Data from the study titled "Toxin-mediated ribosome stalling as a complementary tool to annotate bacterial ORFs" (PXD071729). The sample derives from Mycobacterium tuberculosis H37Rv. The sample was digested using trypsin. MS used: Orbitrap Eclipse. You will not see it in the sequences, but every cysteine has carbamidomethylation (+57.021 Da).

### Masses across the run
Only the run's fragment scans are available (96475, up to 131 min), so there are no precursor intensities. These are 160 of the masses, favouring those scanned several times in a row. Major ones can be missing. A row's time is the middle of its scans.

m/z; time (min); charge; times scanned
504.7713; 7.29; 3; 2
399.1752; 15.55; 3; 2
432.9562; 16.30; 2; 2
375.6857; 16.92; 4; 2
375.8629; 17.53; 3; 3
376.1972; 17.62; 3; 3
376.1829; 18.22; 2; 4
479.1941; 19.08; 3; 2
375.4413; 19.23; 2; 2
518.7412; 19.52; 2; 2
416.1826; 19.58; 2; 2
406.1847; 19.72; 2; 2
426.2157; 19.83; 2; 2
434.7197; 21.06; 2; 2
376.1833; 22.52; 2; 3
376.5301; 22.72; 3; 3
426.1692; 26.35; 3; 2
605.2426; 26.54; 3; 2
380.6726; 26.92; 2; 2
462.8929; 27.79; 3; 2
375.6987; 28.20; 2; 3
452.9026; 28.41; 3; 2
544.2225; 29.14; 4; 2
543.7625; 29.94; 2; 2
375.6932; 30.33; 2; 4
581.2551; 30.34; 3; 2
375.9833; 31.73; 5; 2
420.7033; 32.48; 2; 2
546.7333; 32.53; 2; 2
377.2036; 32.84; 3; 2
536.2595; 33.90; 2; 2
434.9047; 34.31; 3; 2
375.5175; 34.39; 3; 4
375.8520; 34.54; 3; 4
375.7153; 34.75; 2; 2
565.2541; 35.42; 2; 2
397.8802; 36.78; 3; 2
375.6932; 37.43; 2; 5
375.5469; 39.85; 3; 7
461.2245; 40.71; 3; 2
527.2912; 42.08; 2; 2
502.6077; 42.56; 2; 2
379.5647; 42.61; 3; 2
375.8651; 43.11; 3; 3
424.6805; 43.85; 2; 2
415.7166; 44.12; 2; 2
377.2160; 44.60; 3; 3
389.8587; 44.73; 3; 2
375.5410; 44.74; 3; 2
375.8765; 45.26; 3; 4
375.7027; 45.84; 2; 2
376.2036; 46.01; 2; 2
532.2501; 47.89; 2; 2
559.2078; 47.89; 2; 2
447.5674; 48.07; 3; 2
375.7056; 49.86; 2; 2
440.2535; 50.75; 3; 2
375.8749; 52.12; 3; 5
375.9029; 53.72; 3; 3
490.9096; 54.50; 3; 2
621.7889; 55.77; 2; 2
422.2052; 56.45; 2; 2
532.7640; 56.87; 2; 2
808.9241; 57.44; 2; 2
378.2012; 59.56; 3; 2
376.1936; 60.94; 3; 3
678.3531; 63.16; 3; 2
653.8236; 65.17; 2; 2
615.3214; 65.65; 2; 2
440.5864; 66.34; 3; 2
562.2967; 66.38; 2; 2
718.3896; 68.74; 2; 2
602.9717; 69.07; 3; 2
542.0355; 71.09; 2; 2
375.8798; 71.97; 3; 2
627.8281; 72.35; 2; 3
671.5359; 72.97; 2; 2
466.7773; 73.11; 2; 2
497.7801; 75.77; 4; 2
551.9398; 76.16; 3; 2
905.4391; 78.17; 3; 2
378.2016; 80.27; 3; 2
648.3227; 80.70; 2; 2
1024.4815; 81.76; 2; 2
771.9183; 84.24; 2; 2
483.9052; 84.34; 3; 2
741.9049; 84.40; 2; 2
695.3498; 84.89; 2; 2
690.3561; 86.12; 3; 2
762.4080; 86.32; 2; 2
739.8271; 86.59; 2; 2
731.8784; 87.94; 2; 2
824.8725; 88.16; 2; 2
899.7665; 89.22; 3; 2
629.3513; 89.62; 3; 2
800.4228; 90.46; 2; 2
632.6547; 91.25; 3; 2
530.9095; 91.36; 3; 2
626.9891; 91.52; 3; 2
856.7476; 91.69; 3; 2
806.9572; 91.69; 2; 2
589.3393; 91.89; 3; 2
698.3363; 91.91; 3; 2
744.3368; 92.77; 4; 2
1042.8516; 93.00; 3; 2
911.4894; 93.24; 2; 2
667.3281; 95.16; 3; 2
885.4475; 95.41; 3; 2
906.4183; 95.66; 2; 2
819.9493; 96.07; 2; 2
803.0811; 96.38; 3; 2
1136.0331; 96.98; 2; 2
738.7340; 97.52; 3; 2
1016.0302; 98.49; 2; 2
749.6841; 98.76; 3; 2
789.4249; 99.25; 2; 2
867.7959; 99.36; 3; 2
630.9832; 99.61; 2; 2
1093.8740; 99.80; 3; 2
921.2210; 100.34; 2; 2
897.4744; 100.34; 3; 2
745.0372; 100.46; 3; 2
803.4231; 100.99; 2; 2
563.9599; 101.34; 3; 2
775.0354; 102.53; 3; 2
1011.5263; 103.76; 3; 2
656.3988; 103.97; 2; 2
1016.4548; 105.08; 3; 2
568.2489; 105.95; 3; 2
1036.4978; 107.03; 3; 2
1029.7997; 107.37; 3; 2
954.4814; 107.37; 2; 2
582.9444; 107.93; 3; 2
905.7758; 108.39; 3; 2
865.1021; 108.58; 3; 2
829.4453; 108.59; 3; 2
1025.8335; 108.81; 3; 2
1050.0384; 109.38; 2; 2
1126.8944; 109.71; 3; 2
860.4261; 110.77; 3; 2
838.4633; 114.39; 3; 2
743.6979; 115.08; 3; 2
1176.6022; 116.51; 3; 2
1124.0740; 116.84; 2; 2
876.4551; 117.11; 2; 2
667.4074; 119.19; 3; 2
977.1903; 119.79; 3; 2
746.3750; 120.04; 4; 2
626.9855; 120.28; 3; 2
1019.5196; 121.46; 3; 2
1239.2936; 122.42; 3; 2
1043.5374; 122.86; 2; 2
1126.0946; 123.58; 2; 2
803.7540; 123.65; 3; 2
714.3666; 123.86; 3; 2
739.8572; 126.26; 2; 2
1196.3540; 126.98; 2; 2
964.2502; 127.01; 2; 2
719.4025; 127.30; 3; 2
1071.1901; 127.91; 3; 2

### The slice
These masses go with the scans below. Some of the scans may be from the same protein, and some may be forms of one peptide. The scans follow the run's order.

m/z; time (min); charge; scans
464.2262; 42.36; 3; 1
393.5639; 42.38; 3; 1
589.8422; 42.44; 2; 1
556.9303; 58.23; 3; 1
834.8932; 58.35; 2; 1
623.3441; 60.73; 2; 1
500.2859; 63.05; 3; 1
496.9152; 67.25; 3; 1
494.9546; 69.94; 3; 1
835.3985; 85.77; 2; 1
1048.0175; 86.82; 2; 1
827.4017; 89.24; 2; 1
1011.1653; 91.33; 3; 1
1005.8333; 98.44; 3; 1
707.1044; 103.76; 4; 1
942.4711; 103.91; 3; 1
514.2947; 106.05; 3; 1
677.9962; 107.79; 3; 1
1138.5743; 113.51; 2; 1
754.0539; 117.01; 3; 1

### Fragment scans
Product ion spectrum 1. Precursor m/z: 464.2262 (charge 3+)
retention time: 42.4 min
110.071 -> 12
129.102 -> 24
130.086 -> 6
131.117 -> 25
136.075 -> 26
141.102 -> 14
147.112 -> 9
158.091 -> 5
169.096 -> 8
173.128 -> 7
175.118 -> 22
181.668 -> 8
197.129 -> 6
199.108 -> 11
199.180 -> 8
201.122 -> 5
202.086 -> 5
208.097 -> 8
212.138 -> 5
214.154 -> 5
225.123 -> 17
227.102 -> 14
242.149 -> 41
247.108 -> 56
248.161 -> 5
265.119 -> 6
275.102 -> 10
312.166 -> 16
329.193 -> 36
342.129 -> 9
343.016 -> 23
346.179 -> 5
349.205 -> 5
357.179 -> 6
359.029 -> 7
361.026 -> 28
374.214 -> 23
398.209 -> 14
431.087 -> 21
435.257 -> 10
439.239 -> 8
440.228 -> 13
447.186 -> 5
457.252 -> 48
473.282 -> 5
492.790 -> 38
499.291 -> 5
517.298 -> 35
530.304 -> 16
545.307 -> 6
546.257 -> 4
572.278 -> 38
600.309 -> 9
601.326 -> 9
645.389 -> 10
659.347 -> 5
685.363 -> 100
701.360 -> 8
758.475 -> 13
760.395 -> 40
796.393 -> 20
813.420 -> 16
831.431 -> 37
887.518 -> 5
Ranked matches:
1. VM[Oxidation]VEAADEGVAQR	90%
Explained peaks: 158.09 y1-NH3, 175.12 y1, 247.11 b2, 346.18 b3, 374.21 y3, 473.28 y4, 530.30 y5, 546.26 b5, 659.35 y6
Looks chimeric with: EYDPELKPATTK (3+), giving 147.11 y1, 248.16 y2, 349.21 y3, 517.30 y5, 645.39 y6, 758.48 y7, 887.52 y8

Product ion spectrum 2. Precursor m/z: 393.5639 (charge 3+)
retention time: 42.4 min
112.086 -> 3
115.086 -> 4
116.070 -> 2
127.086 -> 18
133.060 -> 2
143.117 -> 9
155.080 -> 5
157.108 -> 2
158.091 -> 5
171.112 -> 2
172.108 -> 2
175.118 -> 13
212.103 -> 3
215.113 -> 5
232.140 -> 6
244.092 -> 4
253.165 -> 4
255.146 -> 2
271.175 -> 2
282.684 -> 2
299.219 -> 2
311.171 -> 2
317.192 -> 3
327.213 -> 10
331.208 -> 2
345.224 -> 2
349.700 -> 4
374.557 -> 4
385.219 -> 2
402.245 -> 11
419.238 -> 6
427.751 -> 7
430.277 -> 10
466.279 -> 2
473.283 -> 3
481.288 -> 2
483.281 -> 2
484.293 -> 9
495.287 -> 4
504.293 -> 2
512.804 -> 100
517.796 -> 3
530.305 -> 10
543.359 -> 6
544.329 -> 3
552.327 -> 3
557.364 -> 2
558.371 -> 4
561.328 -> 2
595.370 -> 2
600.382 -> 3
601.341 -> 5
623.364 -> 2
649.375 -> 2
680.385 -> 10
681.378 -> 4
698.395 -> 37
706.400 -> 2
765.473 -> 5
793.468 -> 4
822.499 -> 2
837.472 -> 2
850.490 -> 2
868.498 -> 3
Ranked matches:
1. GPGLRPAGAGIGR	99%
Explained peaks: 112.09 immonium R-NH3, 127.09 a2, 143.12 internal GL-CO, 155.08 b2, 157.11 y1-H2O, 158.09 y1-NH3, 171.11 internal GL, 175.12 y1, 212.10 b3, 215.11 y2-NH3, 232.14 y2, 327.21 y3-H2O, 345.22 y3, 349.70 y8++, 374.56 y12+++, 385.22 y4-NH3, 402.25 y4, 419.24 y9-NH3++, 427.75 y9++, 473.28 y5, 481.29 b5, 484.29 y10++, 504.29 y11-NH3++, 512.80 y11++, 530.31 y6, 561.33 y12++, 601.34 y7, 649.38 b7, 698.40 y8, 706.40 b8, 837.47 y9-NH3
Looks chimeric with: ADGIVGVR (2+), giving 244.09 b3, 331.21 y3, 430.28 y4, 543.36 y5, 600.38 y6

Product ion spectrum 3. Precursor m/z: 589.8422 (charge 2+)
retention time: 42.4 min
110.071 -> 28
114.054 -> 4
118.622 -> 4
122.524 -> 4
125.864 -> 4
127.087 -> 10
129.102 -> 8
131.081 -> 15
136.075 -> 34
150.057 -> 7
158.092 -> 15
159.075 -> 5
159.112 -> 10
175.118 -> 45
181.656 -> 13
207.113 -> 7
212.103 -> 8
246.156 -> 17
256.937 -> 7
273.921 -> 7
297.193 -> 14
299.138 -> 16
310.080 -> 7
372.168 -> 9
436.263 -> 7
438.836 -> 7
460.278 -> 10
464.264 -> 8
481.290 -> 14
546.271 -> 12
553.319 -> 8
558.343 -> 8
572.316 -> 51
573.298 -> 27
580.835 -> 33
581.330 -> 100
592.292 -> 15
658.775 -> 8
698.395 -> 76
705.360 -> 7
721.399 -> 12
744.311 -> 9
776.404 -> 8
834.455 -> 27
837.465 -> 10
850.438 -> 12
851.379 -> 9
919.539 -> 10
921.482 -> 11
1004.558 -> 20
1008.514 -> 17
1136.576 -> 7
The same neutral mass as scan 2, in a different charge state and at about the same time. Recurring here: that scan's b3, b5, y1 and y8.
Ranked matches:
1. GPGLRPAGAGIGR	90%
Explained peaks: 127.09 a2, 158.09 y1-NH3, 175.12 y1, 212.10 b3, 464.26 b5-NH3, 481.29 b5, 580.84 precursor-H2O++, 581.33 precursor-NH3++, 698.40 y8, 834.46 b10, 837.47 y9-NH3, 1004.56 b12

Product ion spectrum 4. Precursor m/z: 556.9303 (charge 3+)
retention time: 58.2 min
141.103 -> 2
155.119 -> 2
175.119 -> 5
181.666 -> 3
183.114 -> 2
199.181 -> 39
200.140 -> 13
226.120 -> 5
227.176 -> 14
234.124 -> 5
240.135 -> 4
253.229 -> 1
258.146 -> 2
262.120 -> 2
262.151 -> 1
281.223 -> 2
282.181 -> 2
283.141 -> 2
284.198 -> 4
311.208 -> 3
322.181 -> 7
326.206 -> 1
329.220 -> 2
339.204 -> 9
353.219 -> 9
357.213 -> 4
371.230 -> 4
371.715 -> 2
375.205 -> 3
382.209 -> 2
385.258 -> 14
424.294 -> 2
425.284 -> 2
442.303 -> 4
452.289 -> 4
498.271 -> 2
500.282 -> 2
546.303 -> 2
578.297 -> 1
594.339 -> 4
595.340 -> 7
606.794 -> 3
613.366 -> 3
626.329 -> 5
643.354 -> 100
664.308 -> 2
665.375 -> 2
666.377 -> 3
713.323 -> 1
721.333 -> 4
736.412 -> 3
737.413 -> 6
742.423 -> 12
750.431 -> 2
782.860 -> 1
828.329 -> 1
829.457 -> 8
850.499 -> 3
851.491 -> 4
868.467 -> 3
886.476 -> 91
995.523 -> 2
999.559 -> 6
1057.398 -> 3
Ranked matches:
1. NINDGCGSTHLDPLR	90%
Explained peaks: 175.12 y1, 200.14 a2, 385.26 y3, 498.27 y9++, 500.28 y4, 606.79 y11++, 613.37 y5, 664.31 y12++, 721.33 y13++, 750.43 y6, 995.52 y9
Looks chimeric with: LLGSVPANVSR (2+), giving 227.18 b2, 262.15 y2, 284.20 b3, 371.23 b4, 546.30 y5, 643.35 y6, 742.42 y7, 829.46 y8, 886.48 y9, 999.56 y10

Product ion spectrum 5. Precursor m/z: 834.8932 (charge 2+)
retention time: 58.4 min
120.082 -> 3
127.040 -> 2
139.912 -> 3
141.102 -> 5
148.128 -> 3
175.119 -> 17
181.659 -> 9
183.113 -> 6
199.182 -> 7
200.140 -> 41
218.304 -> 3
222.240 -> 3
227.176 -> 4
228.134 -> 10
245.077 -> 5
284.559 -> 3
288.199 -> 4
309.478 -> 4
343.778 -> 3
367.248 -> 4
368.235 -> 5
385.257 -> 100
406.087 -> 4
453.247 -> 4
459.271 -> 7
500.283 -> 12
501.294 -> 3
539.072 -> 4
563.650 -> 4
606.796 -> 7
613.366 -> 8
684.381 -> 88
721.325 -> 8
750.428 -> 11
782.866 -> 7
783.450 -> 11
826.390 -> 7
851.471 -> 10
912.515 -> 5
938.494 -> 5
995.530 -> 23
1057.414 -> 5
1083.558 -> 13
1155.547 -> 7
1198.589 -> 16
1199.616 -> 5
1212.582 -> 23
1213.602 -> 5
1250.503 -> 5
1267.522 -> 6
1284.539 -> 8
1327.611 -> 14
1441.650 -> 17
The same neutral mass as scan 4, in a different charge state and at about the same time. The peaks in common include scan 4's y1, y3, y4, y5, y6, y9, y11++ and y13++.
Ranked matches:
1. NINDGCGSTHLDPLR	99%
Explained peaks: 175.12 y1, 200.14 a2, 228.13 b2, 288.20 y2, 367.25 y3-H2O, 368.24 y3-NH3, 385.26 y3, 500.28 y4, 606.80 y11++, 613.37 y5, 721.33 y13++, 750.43 y6, 826.39 precursor-NH3++, 851.47 y7, 938.49 y8, 995.53 y9, 1155.55 y10, 1212.58 y11, 1267.52 b12-NH3, 1284.54 b12, 1327.61 y12, 1441.65 y13

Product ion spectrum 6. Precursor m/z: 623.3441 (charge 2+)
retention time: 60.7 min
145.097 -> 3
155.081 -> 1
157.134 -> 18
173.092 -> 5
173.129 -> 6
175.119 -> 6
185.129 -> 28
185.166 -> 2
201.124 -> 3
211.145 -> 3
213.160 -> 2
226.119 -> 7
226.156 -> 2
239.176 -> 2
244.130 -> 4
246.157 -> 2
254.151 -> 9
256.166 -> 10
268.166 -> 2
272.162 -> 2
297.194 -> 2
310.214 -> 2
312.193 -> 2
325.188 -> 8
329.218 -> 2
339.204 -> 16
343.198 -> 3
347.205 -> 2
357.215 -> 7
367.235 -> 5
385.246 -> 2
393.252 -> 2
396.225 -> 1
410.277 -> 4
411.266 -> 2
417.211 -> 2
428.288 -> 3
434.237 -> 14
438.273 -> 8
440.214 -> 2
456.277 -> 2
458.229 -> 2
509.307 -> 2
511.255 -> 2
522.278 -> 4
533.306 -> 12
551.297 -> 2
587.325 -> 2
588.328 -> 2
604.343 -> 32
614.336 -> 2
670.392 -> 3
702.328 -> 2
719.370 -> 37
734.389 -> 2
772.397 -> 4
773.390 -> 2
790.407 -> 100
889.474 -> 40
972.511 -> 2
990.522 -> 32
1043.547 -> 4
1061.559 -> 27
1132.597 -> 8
Ranked matches:
1. LAATVADAVSTAR	99%
Explained peaks: 145.10 internal AT-CO, 155.08 internal AT-H2O, 157.13 a2, 173.09 internal AT, 173.13 internal TV-CO, 175.12 y1, 185.13 b2, 201.12 internal TV, 226.12 internal AAT-H2O, 244.13 internal AAT, 246.16 y2, 254.15 internal ATV-H2O, 256.17 b3, 272.16 internal ATV, 329.22 a4, 339.20 b4-H2O, 343.20 internal AATV, 347.21 y3, 357.22 b4, 417.21 y4-NH3, 434.24 y4, 438.27 b5-H2O, 509.31 b6-H2O, 522.28 y11-H2O++, 533.31 y5, 604.34 y6, 614.34 precursor-H2O++, 719.37 y7, 772.40 y8-H2O, 790.41 y8, 889.47 y9, 972.51 y10-H2O, 990.52 y10, 1043.55 y11-H2O, 1061.56 y11, 1132.60 y12

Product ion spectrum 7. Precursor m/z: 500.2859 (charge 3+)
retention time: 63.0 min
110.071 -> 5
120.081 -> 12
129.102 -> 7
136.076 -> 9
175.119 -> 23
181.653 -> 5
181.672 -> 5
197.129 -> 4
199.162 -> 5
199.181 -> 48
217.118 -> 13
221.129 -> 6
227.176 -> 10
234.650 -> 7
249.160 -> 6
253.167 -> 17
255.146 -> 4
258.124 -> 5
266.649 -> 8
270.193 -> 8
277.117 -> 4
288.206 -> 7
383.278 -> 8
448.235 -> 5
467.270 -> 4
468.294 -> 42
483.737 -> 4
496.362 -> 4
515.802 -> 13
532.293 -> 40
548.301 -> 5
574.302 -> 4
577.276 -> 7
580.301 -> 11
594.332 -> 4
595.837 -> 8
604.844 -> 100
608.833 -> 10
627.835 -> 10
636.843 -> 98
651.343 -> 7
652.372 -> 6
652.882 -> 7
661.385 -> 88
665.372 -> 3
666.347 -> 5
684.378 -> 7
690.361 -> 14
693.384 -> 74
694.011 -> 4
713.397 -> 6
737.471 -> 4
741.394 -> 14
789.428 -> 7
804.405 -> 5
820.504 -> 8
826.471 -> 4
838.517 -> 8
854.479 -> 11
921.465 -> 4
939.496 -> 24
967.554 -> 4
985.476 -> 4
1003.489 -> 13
Ranked matches:
1. ILLRPSGTEPM[Oxidation]IR	99%
Explained peaks: 175.12 y1, 199.18 a2, 227.18 b2, 234.65 y4-CH4SO++, 266.65 y4++, 270.19 y2-H2O, 288.21 y2, 383.28 internal LLR, 468.29 y4-CH4SO, 496.36 b4, 532.29 y4, 548.30 y10-CH4SO++, 580.30 y10++, 604.84 y11-CH4SO++, 627.84 y11-H2O++, 636.84 y11++, 661.39 y12-CH4SO++, 684.38 y12-H2O++, 693.38 y12++, 737.47 b7, 820.50 b8-H2O, 838.52 b8, 939.50 y9-CH4SO, 967.55 b9, 985.48 y9-H2O, 1003.49 y9

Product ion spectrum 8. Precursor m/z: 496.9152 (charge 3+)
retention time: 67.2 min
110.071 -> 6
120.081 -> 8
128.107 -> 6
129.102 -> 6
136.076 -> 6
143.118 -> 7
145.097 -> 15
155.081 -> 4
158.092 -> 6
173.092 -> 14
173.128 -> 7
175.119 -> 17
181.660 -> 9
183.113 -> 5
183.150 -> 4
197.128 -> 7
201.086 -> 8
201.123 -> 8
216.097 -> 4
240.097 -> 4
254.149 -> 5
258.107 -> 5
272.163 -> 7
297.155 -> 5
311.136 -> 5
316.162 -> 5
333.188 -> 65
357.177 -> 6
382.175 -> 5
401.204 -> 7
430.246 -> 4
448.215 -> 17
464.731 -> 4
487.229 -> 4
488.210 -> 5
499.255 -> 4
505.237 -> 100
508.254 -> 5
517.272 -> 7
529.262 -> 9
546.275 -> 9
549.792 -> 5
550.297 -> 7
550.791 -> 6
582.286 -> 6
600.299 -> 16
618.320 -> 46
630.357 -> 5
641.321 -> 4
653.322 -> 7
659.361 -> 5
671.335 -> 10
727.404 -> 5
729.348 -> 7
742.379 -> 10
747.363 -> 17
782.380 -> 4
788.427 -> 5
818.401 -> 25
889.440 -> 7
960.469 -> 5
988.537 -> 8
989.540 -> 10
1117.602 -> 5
Ranked matches:
1. TAVEQAAAELGDTGR	99%
Explained peaks: 145.10 a2, 155.08 b2-H2O, 158.09 y1-NH3, 173.09 b2, 175.12 y1, 201.09 internal AE, 216.10 y4-NH3++, 240.10 internal EQ-H2O, 254.15 b3-H2O, 258.11 internal EQ, 272.16 b3, 316.16 y3-NH3, 333.19 y3, 357.18 internal VEQ, 401.20 b4, 448.22 y4, 487.23 y5-H2O, 488.21 y5-NH3, 505.24 y5, 529.26 b5, 582.29 b6-H2O, 600.30 b6, 618.32 y6, 653.32 b7-H2O, 671.34 b7, 729.35 y7-H2O, 742.38 b8, 747.36 y7, 818.40 y8, 889.44 y9, 960.47 y10

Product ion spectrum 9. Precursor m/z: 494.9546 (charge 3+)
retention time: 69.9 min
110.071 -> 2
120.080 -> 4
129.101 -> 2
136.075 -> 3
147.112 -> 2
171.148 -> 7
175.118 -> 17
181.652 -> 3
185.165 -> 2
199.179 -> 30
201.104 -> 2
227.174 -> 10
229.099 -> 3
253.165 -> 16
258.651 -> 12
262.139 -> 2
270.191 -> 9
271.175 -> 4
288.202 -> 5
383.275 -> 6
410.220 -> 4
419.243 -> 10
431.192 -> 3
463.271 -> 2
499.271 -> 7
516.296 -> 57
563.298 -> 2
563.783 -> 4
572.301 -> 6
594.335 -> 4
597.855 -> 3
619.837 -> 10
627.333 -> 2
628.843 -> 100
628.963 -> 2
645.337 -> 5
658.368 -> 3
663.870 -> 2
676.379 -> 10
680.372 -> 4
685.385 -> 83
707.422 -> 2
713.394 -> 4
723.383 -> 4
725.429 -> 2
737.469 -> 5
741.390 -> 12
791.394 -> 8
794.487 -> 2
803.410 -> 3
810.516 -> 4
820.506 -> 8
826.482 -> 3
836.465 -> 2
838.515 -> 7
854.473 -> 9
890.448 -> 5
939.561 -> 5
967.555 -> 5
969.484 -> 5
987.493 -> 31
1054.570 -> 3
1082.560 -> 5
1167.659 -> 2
Compared with scan 7, the neutral mass is about 15.99 Da lighter. Recurring here: scan 7's b2, b7, b8, b9, y1 and y2. Moved by the same mass, divided by the ion's charge: that scan's y4 to 516.30, y4++ to 258.65, y9 to 987.49, y10++ to 572.30, y11++ to 628.84.
Ranked matches:
1. ILLRPSGTEPMIR	99%
Explained peaks: 175.12 y1, 199.18 a2, 201.10 internal PM-CO, 227.17 b2, 229.10 internal PM, 258.65 y4++, 270.19 y2-H2O, 271.18 y2-NH3, 288.20 y2, 383.28 internal LLR, 419.24 y3, 499.27 y4-NH3, 516.30 y4, 563.30 y10-H2O++, 563.78 y10-NH3++, 572.30 y10++, 619.84 y11-H2O++, 627.33 y5-H2O, 628.84 y11++, 645.34 y5, 676.38 y12-H2O++, 685.39 y12++, 737.47 b7, 803.41 y7, 810.52 a8, 820.51 b8-H2O, 838.52 b8, 890.45 y8, 939.56 a9, 967.56 b9, 969.48 y9-H2O, 987.49 y9

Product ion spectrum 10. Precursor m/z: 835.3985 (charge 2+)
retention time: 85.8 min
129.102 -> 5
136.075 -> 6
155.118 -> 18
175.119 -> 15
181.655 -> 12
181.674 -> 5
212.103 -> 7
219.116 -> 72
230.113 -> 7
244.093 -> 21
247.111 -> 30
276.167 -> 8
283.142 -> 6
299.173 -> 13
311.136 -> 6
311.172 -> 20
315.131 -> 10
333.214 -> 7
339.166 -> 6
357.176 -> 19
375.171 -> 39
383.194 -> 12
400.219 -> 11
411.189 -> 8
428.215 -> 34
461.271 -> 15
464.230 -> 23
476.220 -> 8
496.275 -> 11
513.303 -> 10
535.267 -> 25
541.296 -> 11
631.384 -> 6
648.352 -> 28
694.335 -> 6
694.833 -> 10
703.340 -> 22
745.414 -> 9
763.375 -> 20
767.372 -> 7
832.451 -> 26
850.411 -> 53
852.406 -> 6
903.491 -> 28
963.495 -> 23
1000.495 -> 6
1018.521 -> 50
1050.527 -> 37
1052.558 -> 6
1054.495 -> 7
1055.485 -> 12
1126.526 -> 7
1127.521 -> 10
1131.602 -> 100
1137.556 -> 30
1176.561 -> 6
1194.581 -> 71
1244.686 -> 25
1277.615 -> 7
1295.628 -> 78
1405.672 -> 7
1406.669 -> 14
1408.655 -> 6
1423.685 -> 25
Ranked matches:
1. M[Oxidation]VQTGSSLSDLASAMR	99%
Explained peaks: 175.12 y1, 212.10 internal QT-H2O, 219.12 a2, 230.11 internal QT, 247.11 b2, 311.17 b3-CH4SO, 375.17 b3, 464.23 y4, 476.22 b4, 535.27 y5, 648.35 y6, 703.34 y14-H2O++, 763.38 y7, 850.41 y8, 963.50 y9, 1050.53 y10, 1137.56 y11, 1176.56 y12-H2O, 1194.58 y12, 1277.62 y13-H2O, 1295.63 y13, 1405.67 y14-H2O, 1406.67 y14-NH3, 1423.69 y14

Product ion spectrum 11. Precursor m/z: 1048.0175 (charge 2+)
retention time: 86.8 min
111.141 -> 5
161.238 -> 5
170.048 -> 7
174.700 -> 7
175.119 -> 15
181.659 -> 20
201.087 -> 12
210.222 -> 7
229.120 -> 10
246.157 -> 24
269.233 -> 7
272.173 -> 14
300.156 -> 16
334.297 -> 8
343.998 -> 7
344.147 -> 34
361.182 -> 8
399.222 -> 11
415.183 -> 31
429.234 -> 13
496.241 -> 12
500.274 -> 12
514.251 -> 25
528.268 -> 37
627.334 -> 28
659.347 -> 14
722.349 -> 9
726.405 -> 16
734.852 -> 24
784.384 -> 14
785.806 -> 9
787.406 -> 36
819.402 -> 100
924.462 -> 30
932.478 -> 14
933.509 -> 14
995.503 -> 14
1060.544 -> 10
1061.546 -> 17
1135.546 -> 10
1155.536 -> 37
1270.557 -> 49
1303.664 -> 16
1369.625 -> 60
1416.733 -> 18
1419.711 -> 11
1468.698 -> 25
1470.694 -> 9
Ranked matches:
1. LDDLAVVVDCAHGAASSAAPR	98%
Explained peaks: 175.12 y1, 229.12 b2, 272.17 y2, 300.16 internal DLA, 344.15 b3, 399.22 internal DLAV, 415.18 internal DDLA, 500.27 a5, 528.27 b5, 627.33 b6, 659.35 y7, 726.41 b7, 734.85 y15++, 784.38 y16++, 787.41 y9, 924.46 y10, 995.50 y11, 1155.54 y12, 1270.56 y13, 1369.63 y14, 1468.70 y15
Looks chimeric with: AEAELYDSGVQLPPTYDAR (2+), giving 201.09 b2, 246.16 y2, 361.18 y3, 514.25 b5, 722.35 y6, 819.40 y7, 932.48 y8, 1060.54 y9, 1303.66 y12

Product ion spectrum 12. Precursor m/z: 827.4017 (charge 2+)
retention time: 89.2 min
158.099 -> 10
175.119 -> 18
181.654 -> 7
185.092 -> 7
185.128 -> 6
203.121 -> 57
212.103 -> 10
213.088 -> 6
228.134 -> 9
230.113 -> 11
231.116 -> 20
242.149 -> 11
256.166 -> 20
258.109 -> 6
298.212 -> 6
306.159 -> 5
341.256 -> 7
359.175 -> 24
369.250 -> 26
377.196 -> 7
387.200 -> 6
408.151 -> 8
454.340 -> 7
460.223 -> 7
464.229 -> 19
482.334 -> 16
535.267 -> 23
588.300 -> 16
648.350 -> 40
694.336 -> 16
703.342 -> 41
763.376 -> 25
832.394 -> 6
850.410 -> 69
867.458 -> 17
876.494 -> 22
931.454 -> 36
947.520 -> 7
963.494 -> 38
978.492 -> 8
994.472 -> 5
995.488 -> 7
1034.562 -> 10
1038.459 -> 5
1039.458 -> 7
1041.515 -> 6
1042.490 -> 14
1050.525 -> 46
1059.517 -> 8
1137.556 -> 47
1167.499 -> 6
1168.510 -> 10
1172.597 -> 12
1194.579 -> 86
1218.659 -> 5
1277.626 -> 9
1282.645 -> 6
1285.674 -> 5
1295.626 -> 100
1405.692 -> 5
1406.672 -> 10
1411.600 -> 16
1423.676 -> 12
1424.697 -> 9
Compared with scan 10, this peptide measures about 15.99 Da lighter. Shared peaks include scan 10's y7, y8, y9, y10, y11, y12, y13 and y14. Moved by the same mass: that scan's b2 to 231.12, b3 to 359.18, b4 to 460.22.
Ranked matches:
1. MVQTGSSLSDLASAMR	99%
Explained peaks: 175.12 y1, 185.13 internal LA, 203.12 a2, 212.10 internal QT-H2O, 228.13 internal VQ, 230.11 internal QT, 231.12 b2, 306.16 y2, 359.18 b3, 377.20 y3, 460.22 b4, 464.23 y4, 535.27 y5, 648.35 y6, 703.34 y14-H2O++, 763.38 y7, 832.39 y8-H2O, 850.41 y8, 963.49 y9, 1050.53 y10, 1137.56 y11, 1194.58 y12, 1295.63 y13, 1423.68 y14

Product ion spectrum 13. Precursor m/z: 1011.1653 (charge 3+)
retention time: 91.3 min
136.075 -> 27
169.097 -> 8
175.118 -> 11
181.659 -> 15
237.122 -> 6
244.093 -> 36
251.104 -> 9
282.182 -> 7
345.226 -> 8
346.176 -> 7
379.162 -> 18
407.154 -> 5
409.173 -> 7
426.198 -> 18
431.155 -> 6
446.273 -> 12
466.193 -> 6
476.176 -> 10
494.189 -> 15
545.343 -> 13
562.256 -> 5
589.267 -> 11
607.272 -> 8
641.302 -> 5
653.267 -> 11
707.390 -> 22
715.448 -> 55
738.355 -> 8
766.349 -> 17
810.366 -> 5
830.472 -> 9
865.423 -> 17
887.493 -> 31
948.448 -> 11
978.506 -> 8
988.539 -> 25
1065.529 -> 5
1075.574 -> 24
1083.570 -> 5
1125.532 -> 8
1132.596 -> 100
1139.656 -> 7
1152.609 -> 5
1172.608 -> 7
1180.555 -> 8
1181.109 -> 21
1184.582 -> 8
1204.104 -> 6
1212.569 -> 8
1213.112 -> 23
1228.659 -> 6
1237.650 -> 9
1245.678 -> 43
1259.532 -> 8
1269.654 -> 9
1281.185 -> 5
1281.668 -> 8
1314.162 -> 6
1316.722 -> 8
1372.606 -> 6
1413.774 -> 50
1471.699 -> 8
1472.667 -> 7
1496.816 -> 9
Ranked matches:
1. AGDYSLGGEQSGHIVM[Oxidation]PALGSTGDGIVTGLR	99%
Explained peaks: 136.08 immonium Y, 169.10 internal PA, 175.12 y1, 244.09 b3, 251.10 internal YS, 282.18 internal PAL, 345.23 y3, 379.16 a4, 407.15 b4, 446.27 y4, 466.19 a5, 476.18 b5-H2O, 494.19 b5, 545.34 y5, 589.27 b6-H2O, 607.27 b6, 707.39 y15++, 715.45 y7, 830.47 y8, 887.49 y9, 988.54 y10, 1075.57 y11, 1132.60 y12, 1181.11 y25-CH4SO++, 1204.10 y25-H2O++, 1213.11 y25++, 1228.66 y13-NH3, 1237.65 y26-CH4SO++, 1245.68 y13, 1259.53 b13, 1269.65 y26++, 1316.72 y14, 1372.61 b14, 1413.77 y15, 1471.70 b15, 1496.82 y16-CH4SO

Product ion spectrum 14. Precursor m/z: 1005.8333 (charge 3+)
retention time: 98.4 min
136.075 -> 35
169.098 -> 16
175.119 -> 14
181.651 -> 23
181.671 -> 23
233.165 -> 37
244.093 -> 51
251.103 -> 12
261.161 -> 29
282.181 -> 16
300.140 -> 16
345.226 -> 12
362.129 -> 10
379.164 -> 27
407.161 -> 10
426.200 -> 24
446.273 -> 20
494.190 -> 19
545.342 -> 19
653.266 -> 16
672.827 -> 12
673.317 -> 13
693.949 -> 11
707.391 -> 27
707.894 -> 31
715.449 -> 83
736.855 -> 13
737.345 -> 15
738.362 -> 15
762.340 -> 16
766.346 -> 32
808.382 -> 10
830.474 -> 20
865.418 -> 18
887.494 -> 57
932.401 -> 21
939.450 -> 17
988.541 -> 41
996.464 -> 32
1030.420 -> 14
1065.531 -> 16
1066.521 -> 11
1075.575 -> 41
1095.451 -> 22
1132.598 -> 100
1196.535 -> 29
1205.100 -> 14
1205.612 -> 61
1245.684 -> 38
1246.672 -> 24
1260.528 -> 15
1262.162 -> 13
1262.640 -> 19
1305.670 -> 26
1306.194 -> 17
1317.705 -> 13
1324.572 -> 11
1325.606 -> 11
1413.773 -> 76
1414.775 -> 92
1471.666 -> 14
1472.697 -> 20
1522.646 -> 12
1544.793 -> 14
Compared with scan 13, the neutral mass is about 16.00 Da lighter. The peaks in common include scan 13's y8, y9, y10, y11, y12, y13, y15 and y15++.
Ranked matches:
1. AGDYSLGGEQSGHIVMPALGSTGDGIVTGLR	99%
Explained peaks: 136.08 immonium Y, 169.10 internal PA, 175.12 y1, 244.09 b3, 251.10 internal YS, 282.18 internal PAL, 300.14 internal MPA, 345.23 y3, 379.16 a4, 407.16 b4, 446.27 y4, 494.19 b5, 545.34 y5, 707.39 y15++, 707.89 y15++ 13C, 715.45 y7, 830.47 y8, 887.49 y9, 988.54 y10, 1075.58 y11, 1132.60 y12, 1245.68 y13, 1413.77 y15, 1414.78 y15 13C

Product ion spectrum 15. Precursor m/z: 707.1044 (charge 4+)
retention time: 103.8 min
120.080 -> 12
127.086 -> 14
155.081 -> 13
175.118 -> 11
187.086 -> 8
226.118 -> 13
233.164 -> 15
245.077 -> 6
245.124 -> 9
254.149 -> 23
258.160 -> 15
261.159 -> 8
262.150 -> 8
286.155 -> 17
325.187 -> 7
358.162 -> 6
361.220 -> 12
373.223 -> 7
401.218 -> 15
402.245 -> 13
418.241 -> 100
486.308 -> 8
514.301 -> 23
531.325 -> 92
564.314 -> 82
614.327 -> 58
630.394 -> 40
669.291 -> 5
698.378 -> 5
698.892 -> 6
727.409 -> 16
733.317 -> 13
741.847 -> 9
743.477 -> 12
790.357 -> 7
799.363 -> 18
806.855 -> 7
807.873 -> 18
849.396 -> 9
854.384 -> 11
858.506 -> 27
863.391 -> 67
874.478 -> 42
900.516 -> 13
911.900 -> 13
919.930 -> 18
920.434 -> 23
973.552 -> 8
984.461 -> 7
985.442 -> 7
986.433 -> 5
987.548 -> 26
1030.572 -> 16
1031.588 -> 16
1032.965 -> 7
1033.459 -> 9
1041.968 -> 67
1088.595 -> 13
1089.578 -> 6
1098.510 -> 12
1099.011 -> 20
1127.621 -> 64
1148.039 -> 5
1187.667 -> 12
Ranked matches:
1. IFGPGGHKLDDDTEDQIEDLVLGVSR	99%
Explained peaks: 120.08 immonium F, 127.09 internal GP-CO, 155.08 internal GP, 175.12 y1, 233.16 a2, 245.08 internal ED, 245.12 y2-NH3, 261.16 b2, 262.15 y2, 358.16 internal IED, 361.22 y3, 401.22 y4-NH3, 418.24 y4, 514.30 y5-NH3, 531.33 y5, 630.39 y6, 741.85 b14++, 743.48 y7, 790.36 b15-H2O++, 799.36 b15++, 854.38 b16-H2O++, 858.51 y8, 863.39 b16++, 919.93 b17++, 920.43 b17++ 13C, 984.46 b18++, 987.55 y9, 1032.97 b19-H2O++, 1033.46 b19-NH3++, 1041.97 b19++, 1098.51 b20++, 1099.01 b20++ 13C, 1148.04 b21++
Looks chimeric with: VWPGVFLPDGGIR (2+), giving 286.16 b2, 402.25 y4, 614.33 y6, 727.41 y7, 874.48 y8, 973.55 y9, 1030.57 y10, 1127.62 y11

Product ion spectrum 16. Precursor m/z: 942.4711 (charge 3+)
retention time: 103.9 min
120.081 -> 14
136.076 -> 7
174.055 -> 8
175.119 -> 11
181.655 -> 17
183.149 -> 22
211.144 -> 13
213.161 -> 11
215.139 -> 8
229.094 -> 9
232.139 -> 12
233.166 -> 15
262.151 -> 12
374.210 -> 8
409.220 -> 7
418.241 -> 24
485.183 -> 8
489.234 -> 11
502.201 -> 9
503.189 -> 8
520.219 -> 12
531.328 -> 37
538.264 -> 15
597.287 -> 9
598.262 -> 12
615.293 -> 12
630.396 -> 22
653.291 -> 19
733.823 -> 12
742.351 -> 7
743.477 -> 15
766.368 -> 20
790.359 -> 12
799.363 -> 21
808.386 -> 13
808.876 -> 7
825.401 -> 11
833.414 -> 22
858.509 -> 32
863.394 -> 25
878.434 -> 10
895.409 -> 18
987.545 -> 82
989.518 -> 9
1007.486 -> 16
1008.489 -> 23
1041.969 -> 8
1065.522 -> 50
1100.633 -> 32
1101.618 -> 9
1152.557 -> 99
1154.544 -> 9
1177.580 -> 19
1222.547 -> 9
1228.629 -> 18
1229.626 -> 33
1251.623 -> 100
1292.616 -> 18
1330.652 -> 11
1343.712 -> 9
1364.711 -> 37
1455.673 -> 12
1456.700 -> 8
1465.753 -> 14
The same neutral mass as scan 15, in a different charge state and at about the same time. The peaks in common include scan 15's y1, y2, y4, y5, y6, y7, y8 and y9.
Ranked matches:
1. IFGPGGHKLDDDTEDQIEDLVLGVSR	90%
Explained peaks: 120.08 immonium F, 175.12 y1, 233.17 a2, 262.15 y2, 418.24 y4, 531.33 y5, 630.40 y6, 743.48 y7, 790.36 b15-H2O++, 799.36 b15++, 858.51 y8, 863.39 b16++, 987.55 y9, 1007.49 y18-H2O++, 1041.97 b19++, 1100.63 y10, 1177.58 y21++, 1343.71 y12

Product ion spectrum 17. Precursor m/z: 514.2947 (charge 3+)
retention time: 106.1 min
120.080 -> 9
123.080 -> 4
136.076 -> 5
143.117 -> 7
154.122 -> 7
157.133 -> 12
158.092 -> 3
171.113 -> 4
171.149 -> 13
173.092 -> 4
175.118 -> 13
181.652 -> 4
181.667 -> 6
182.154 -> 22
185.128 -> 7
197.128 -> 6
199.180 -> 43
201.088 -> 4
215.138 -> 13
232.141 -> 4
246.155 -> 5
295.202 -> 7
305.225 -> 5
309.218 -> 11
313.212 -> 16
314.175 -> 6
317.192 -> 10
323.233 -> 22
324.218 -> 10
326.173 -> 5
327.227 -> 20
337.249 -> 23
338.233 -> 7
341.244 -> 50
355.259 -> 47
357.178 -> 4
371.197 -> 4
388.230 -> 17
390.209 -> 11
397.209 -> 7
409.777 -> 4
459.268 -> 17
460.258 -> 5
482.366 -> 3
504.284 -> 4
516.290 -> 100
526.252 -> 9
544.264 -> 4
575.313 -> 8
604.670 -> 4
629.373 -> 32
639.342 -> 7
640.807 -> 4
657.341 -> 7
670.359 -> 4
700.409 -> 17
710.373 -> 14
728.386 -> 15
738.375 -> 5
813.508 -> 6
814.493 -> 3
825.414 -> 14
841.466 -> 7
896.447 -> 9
Ranked matches:
1. ELTAELALALGAAAAR	99%
Explained peaks: 143.12 internal LG-CO, 157.13 internal LA-CO, 158.09 y1-NH3, 171.11 internal LG, 173.09 internal TA, 175.12 y1, 185.13 internal LA, 201.09 internal AE, 215.14 a2, 246.16 y2, 317.19 y3, 326.17 b3-H2O, 371.20 y4-NH3, 388.23 y4, 397.21 b4-H2O, 459.27 y5, 516.29 y6, 526.25 b5-H2O, 544.26 b5, 629.37 y7, 639.34 b6-H2O, 657.34 b6, 700.41 y8, 710.37 b7-H2O, 728.39 b7, 841.47 b8

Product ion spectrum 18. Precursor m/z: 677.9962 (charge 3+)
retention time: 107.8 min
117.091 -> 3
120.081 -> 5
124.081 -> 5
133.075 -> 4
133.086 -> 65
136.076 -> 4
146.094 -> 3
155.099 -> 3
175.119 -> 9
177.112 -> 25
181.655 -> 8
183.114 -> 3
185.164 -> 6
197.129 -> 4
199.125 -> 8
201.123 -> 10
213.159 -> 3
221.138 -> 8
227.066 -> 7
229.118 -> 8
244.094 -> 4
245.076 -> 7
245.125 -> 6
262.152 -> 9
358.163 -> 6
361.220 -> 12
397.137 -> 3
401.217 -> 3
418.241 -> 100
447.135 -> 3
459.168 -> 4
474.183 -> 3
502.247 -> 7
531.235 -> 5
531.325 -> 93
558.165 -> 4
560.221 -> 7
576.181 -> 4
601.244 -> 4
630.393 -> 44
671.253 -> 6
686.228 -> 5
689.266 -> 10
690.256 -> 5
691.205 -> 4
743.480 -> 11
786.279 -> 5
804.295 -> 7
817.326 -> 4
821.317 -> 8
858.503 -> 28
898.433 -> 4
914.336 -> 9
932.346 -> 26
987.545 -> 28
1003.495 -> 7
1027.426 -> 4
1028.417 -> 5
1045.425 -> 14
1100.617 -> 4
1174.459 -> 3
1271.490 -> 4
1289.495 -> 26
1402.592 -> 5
Relative to scan 15, the neutral mass is about 793.42 Da lighter. The peaks in common include that scan's y2, y3, y4, y5, y6, y7, y8 and y9.
Ranked matches:
1. LDDDTEDQIEDLVLGVSR	99%
Explained peaks: 175.12 y1, 185.16 internal LV-CO, 201.12 a2, 213.16 internal LV, 227.07 internal ED-H2O, 229.12 b2, 244.09 internal DQ, 245.08 internal ED, 245.13 y2-NH3, 262.15 y2, 358.16 internal IED, 361.22 y3, 401.22 y4-NH3, 418.24 y4, 447.14 internal DDDT, 459.17 b4, 474.18 internal TEDQ, 531.33 y5, 560.22 b5, 630.39 y6, 671.25 b6-H2O, 689.27 b6, 743.48 y7, 786.28 b7-H2O, 804.30 b7, 858.50 y8, 914.34 b8-H2O, 932.35 b8, 987.55 y9, 1027.43 b9-H2O, 1028.42 b9-NH3, 1045.43 b9, 1100.62 y10, 1174.46 b10, 1271.49 b11-H2O, 1289.50 b11, 1402.59 b12

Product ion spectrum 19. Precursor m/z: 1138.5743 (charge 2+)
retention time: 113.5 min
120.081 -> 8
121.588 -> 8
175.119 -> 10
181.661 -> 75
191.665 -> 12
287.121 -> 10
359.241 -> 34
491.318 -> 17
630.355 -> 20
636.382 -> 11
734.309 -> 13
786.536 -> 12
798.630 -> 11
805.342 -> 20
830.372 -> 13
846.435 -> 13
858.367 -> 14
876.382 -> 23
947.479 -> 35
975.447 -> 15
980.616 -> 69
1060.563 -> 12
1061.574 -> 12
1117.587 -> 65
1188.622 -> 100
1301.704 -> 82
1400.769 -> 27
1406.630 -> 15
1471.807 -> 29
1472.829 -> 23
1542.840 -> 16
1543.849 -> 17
Ranked matches:
1. ASGEM[Oxidation]LEAAVIAGLTSEGVDALR	99%
Explained peaks: 175.12 y1, 359.24 y3, 630.36 y6, 734.31 b7, 805.34 b8, 846.44 y8, 858.37 b9-H2O, 876.38 b9, 947.48 y9, 975.45 b10, 1060.56 y10, 1061.57 y10 13C, 1117.59 y11, 1188.62 y12, 1301.70 y13, 1400.77 y14, 1471.81 y15, 1542.84 y16, 1543.85 y16 13C

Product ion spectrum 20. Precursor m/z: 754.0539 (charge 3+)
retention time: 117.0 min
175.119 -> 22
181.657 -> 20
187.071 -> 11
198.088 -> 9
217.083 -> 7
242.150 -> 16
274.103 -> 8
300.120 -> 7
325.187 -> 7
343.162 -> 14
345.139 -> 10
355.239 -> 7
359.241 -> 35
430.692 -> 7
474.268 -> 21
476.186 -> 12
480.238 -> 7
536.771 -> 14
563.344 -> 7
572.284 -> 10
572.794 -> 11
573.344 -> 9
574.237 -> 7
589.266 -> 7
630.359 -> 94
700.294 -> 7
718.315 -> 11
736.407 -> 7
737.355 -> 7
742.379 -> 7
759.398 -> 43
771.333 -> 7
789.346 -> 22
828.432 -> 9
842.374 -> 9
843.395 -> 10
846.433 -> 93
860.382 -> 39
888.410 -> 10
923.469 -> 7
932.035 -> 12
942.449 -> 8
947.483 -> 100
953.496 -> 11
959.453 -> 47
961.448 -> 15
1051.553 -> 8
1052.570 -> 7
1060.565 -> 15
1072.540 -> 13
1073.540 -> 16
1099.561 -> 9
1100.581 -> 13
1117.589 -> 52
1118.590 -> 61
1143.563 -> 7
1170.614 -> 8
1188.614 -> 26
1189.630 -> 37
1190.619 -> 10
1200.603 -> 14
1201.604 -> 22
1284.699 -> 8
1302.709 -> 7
Against scan 19, this peptide measures about 15.99 Da lighter. Recurring here: scan 19's y1, y3, y6, y8, y9, y10, y11 and y12. Moved by the same mass: that scan's b7 to 718.32, b8 to 789.35, b9 to 860.38, b10 to 959.45.
Ranked matches:
1. ASGEMLEAAVIAGLTSEGVDALR	99%
Explained peaks: 175.12 y1, 187.07 internal GE, 198.09 b3-H2O, 217.08 internal SE, 242.15 internal AAV, 274.10 internal SGE, 343.16 internal GVDA, 345.14 b4, 359.24 y3, 474.27 y4, 476.19 b5, 573.34 y5, 589.27 b6, 630.36 y6, 700.29 b7-H2O, 718.32 b7, 736.41 y15++, 742.38 y7-NH3, 759.40 y7, 771.33 b8-H2O, 789.35 b8, 828.43 y8-H2O, 842.37 b9-H2O, 846.43 y8, 860.38 b9, 947.48 y9, 959.45 b10, 1051.55 y21++, 1060.57 y10, 1072.54 b11, 1073.54 b11 13C, 1099.56 y11-H2O, 1117.59 y11, 1118.59 y11 13C, 1143.56 b12, 1170.61 y12-H2O, 1188.61 y12, 1200.60 b13, 1284.70 y13-NH3

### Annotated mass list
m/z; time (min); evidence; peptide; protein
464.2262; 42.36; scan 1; VM[Oxidation]VEAADEGVAQR; glmM
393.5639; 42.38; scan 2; GPGLRPAGAGIGR; glmM
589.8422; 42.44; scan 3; GPGLRPAGAGIGR; glmM
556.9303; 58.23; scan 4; NINDGCGSTHLDPLR; glmM
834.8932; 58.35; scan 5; NINDGCGSTHLDPLR; glmM
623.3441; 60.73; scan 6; LAATVADAVSTAR; glmM
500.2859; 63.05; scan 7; ILLRPSGTEPM[Oxidation]IR; glmM
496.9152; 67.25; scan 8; TAVEQAAAELGDTGR; glmM
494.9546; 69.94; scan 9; ILLRPSGTEPMIR; glmM
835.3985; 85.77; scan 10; M[Oxidation]VQTGSSLSDLASAMR; glmM
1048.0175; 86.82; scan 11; LDDLAVVVDCAHGAASSAAPR; glmM
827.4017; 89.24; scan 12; MVQTGSSLSDLASAMR; glmM
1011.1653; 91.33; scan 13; AGDYSLGGEQSGHIVM[Oxidation]PALGSTGDGIVTGLR; glmM
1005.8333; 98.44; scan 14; AGDYSLGGEQSGHIVMPALGSTGDGIVTGLR; glmM
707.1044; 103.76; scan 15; IFGPGGHKLDDDTEDQIEDLVLGVSR; glmM
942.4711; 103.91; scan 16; IFGPGGHKLDDDTEDQIEDLVLGVSR; glmM
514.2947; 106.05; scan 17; ELTAELALALGAAAAR; glmM
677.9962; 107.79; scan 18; LDDDTEDQIEDLVLGVSR; glmM
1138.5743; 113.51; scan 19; ASGEM[Oxidation]LEAAVIAGLTSEGVDALR; glmM
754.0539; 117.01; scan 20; ASGEMLEAAVIAGLTSEGVDALR; glmM

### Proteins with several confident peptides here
- Scans 1, 2, 3, 4, 5, 6, 7, 8, 9, 10, 11, 12, 13, 14, 15, 16, 17, 18, 19 and 20: 13 peptides of Phosphoglucosamine mutase (glmM, P9WN41). These scans cover residues 17-32, 53-75, 113-151, 174-194, 214-228, 320-350, 355-370 and 395-448 of its 448 residues.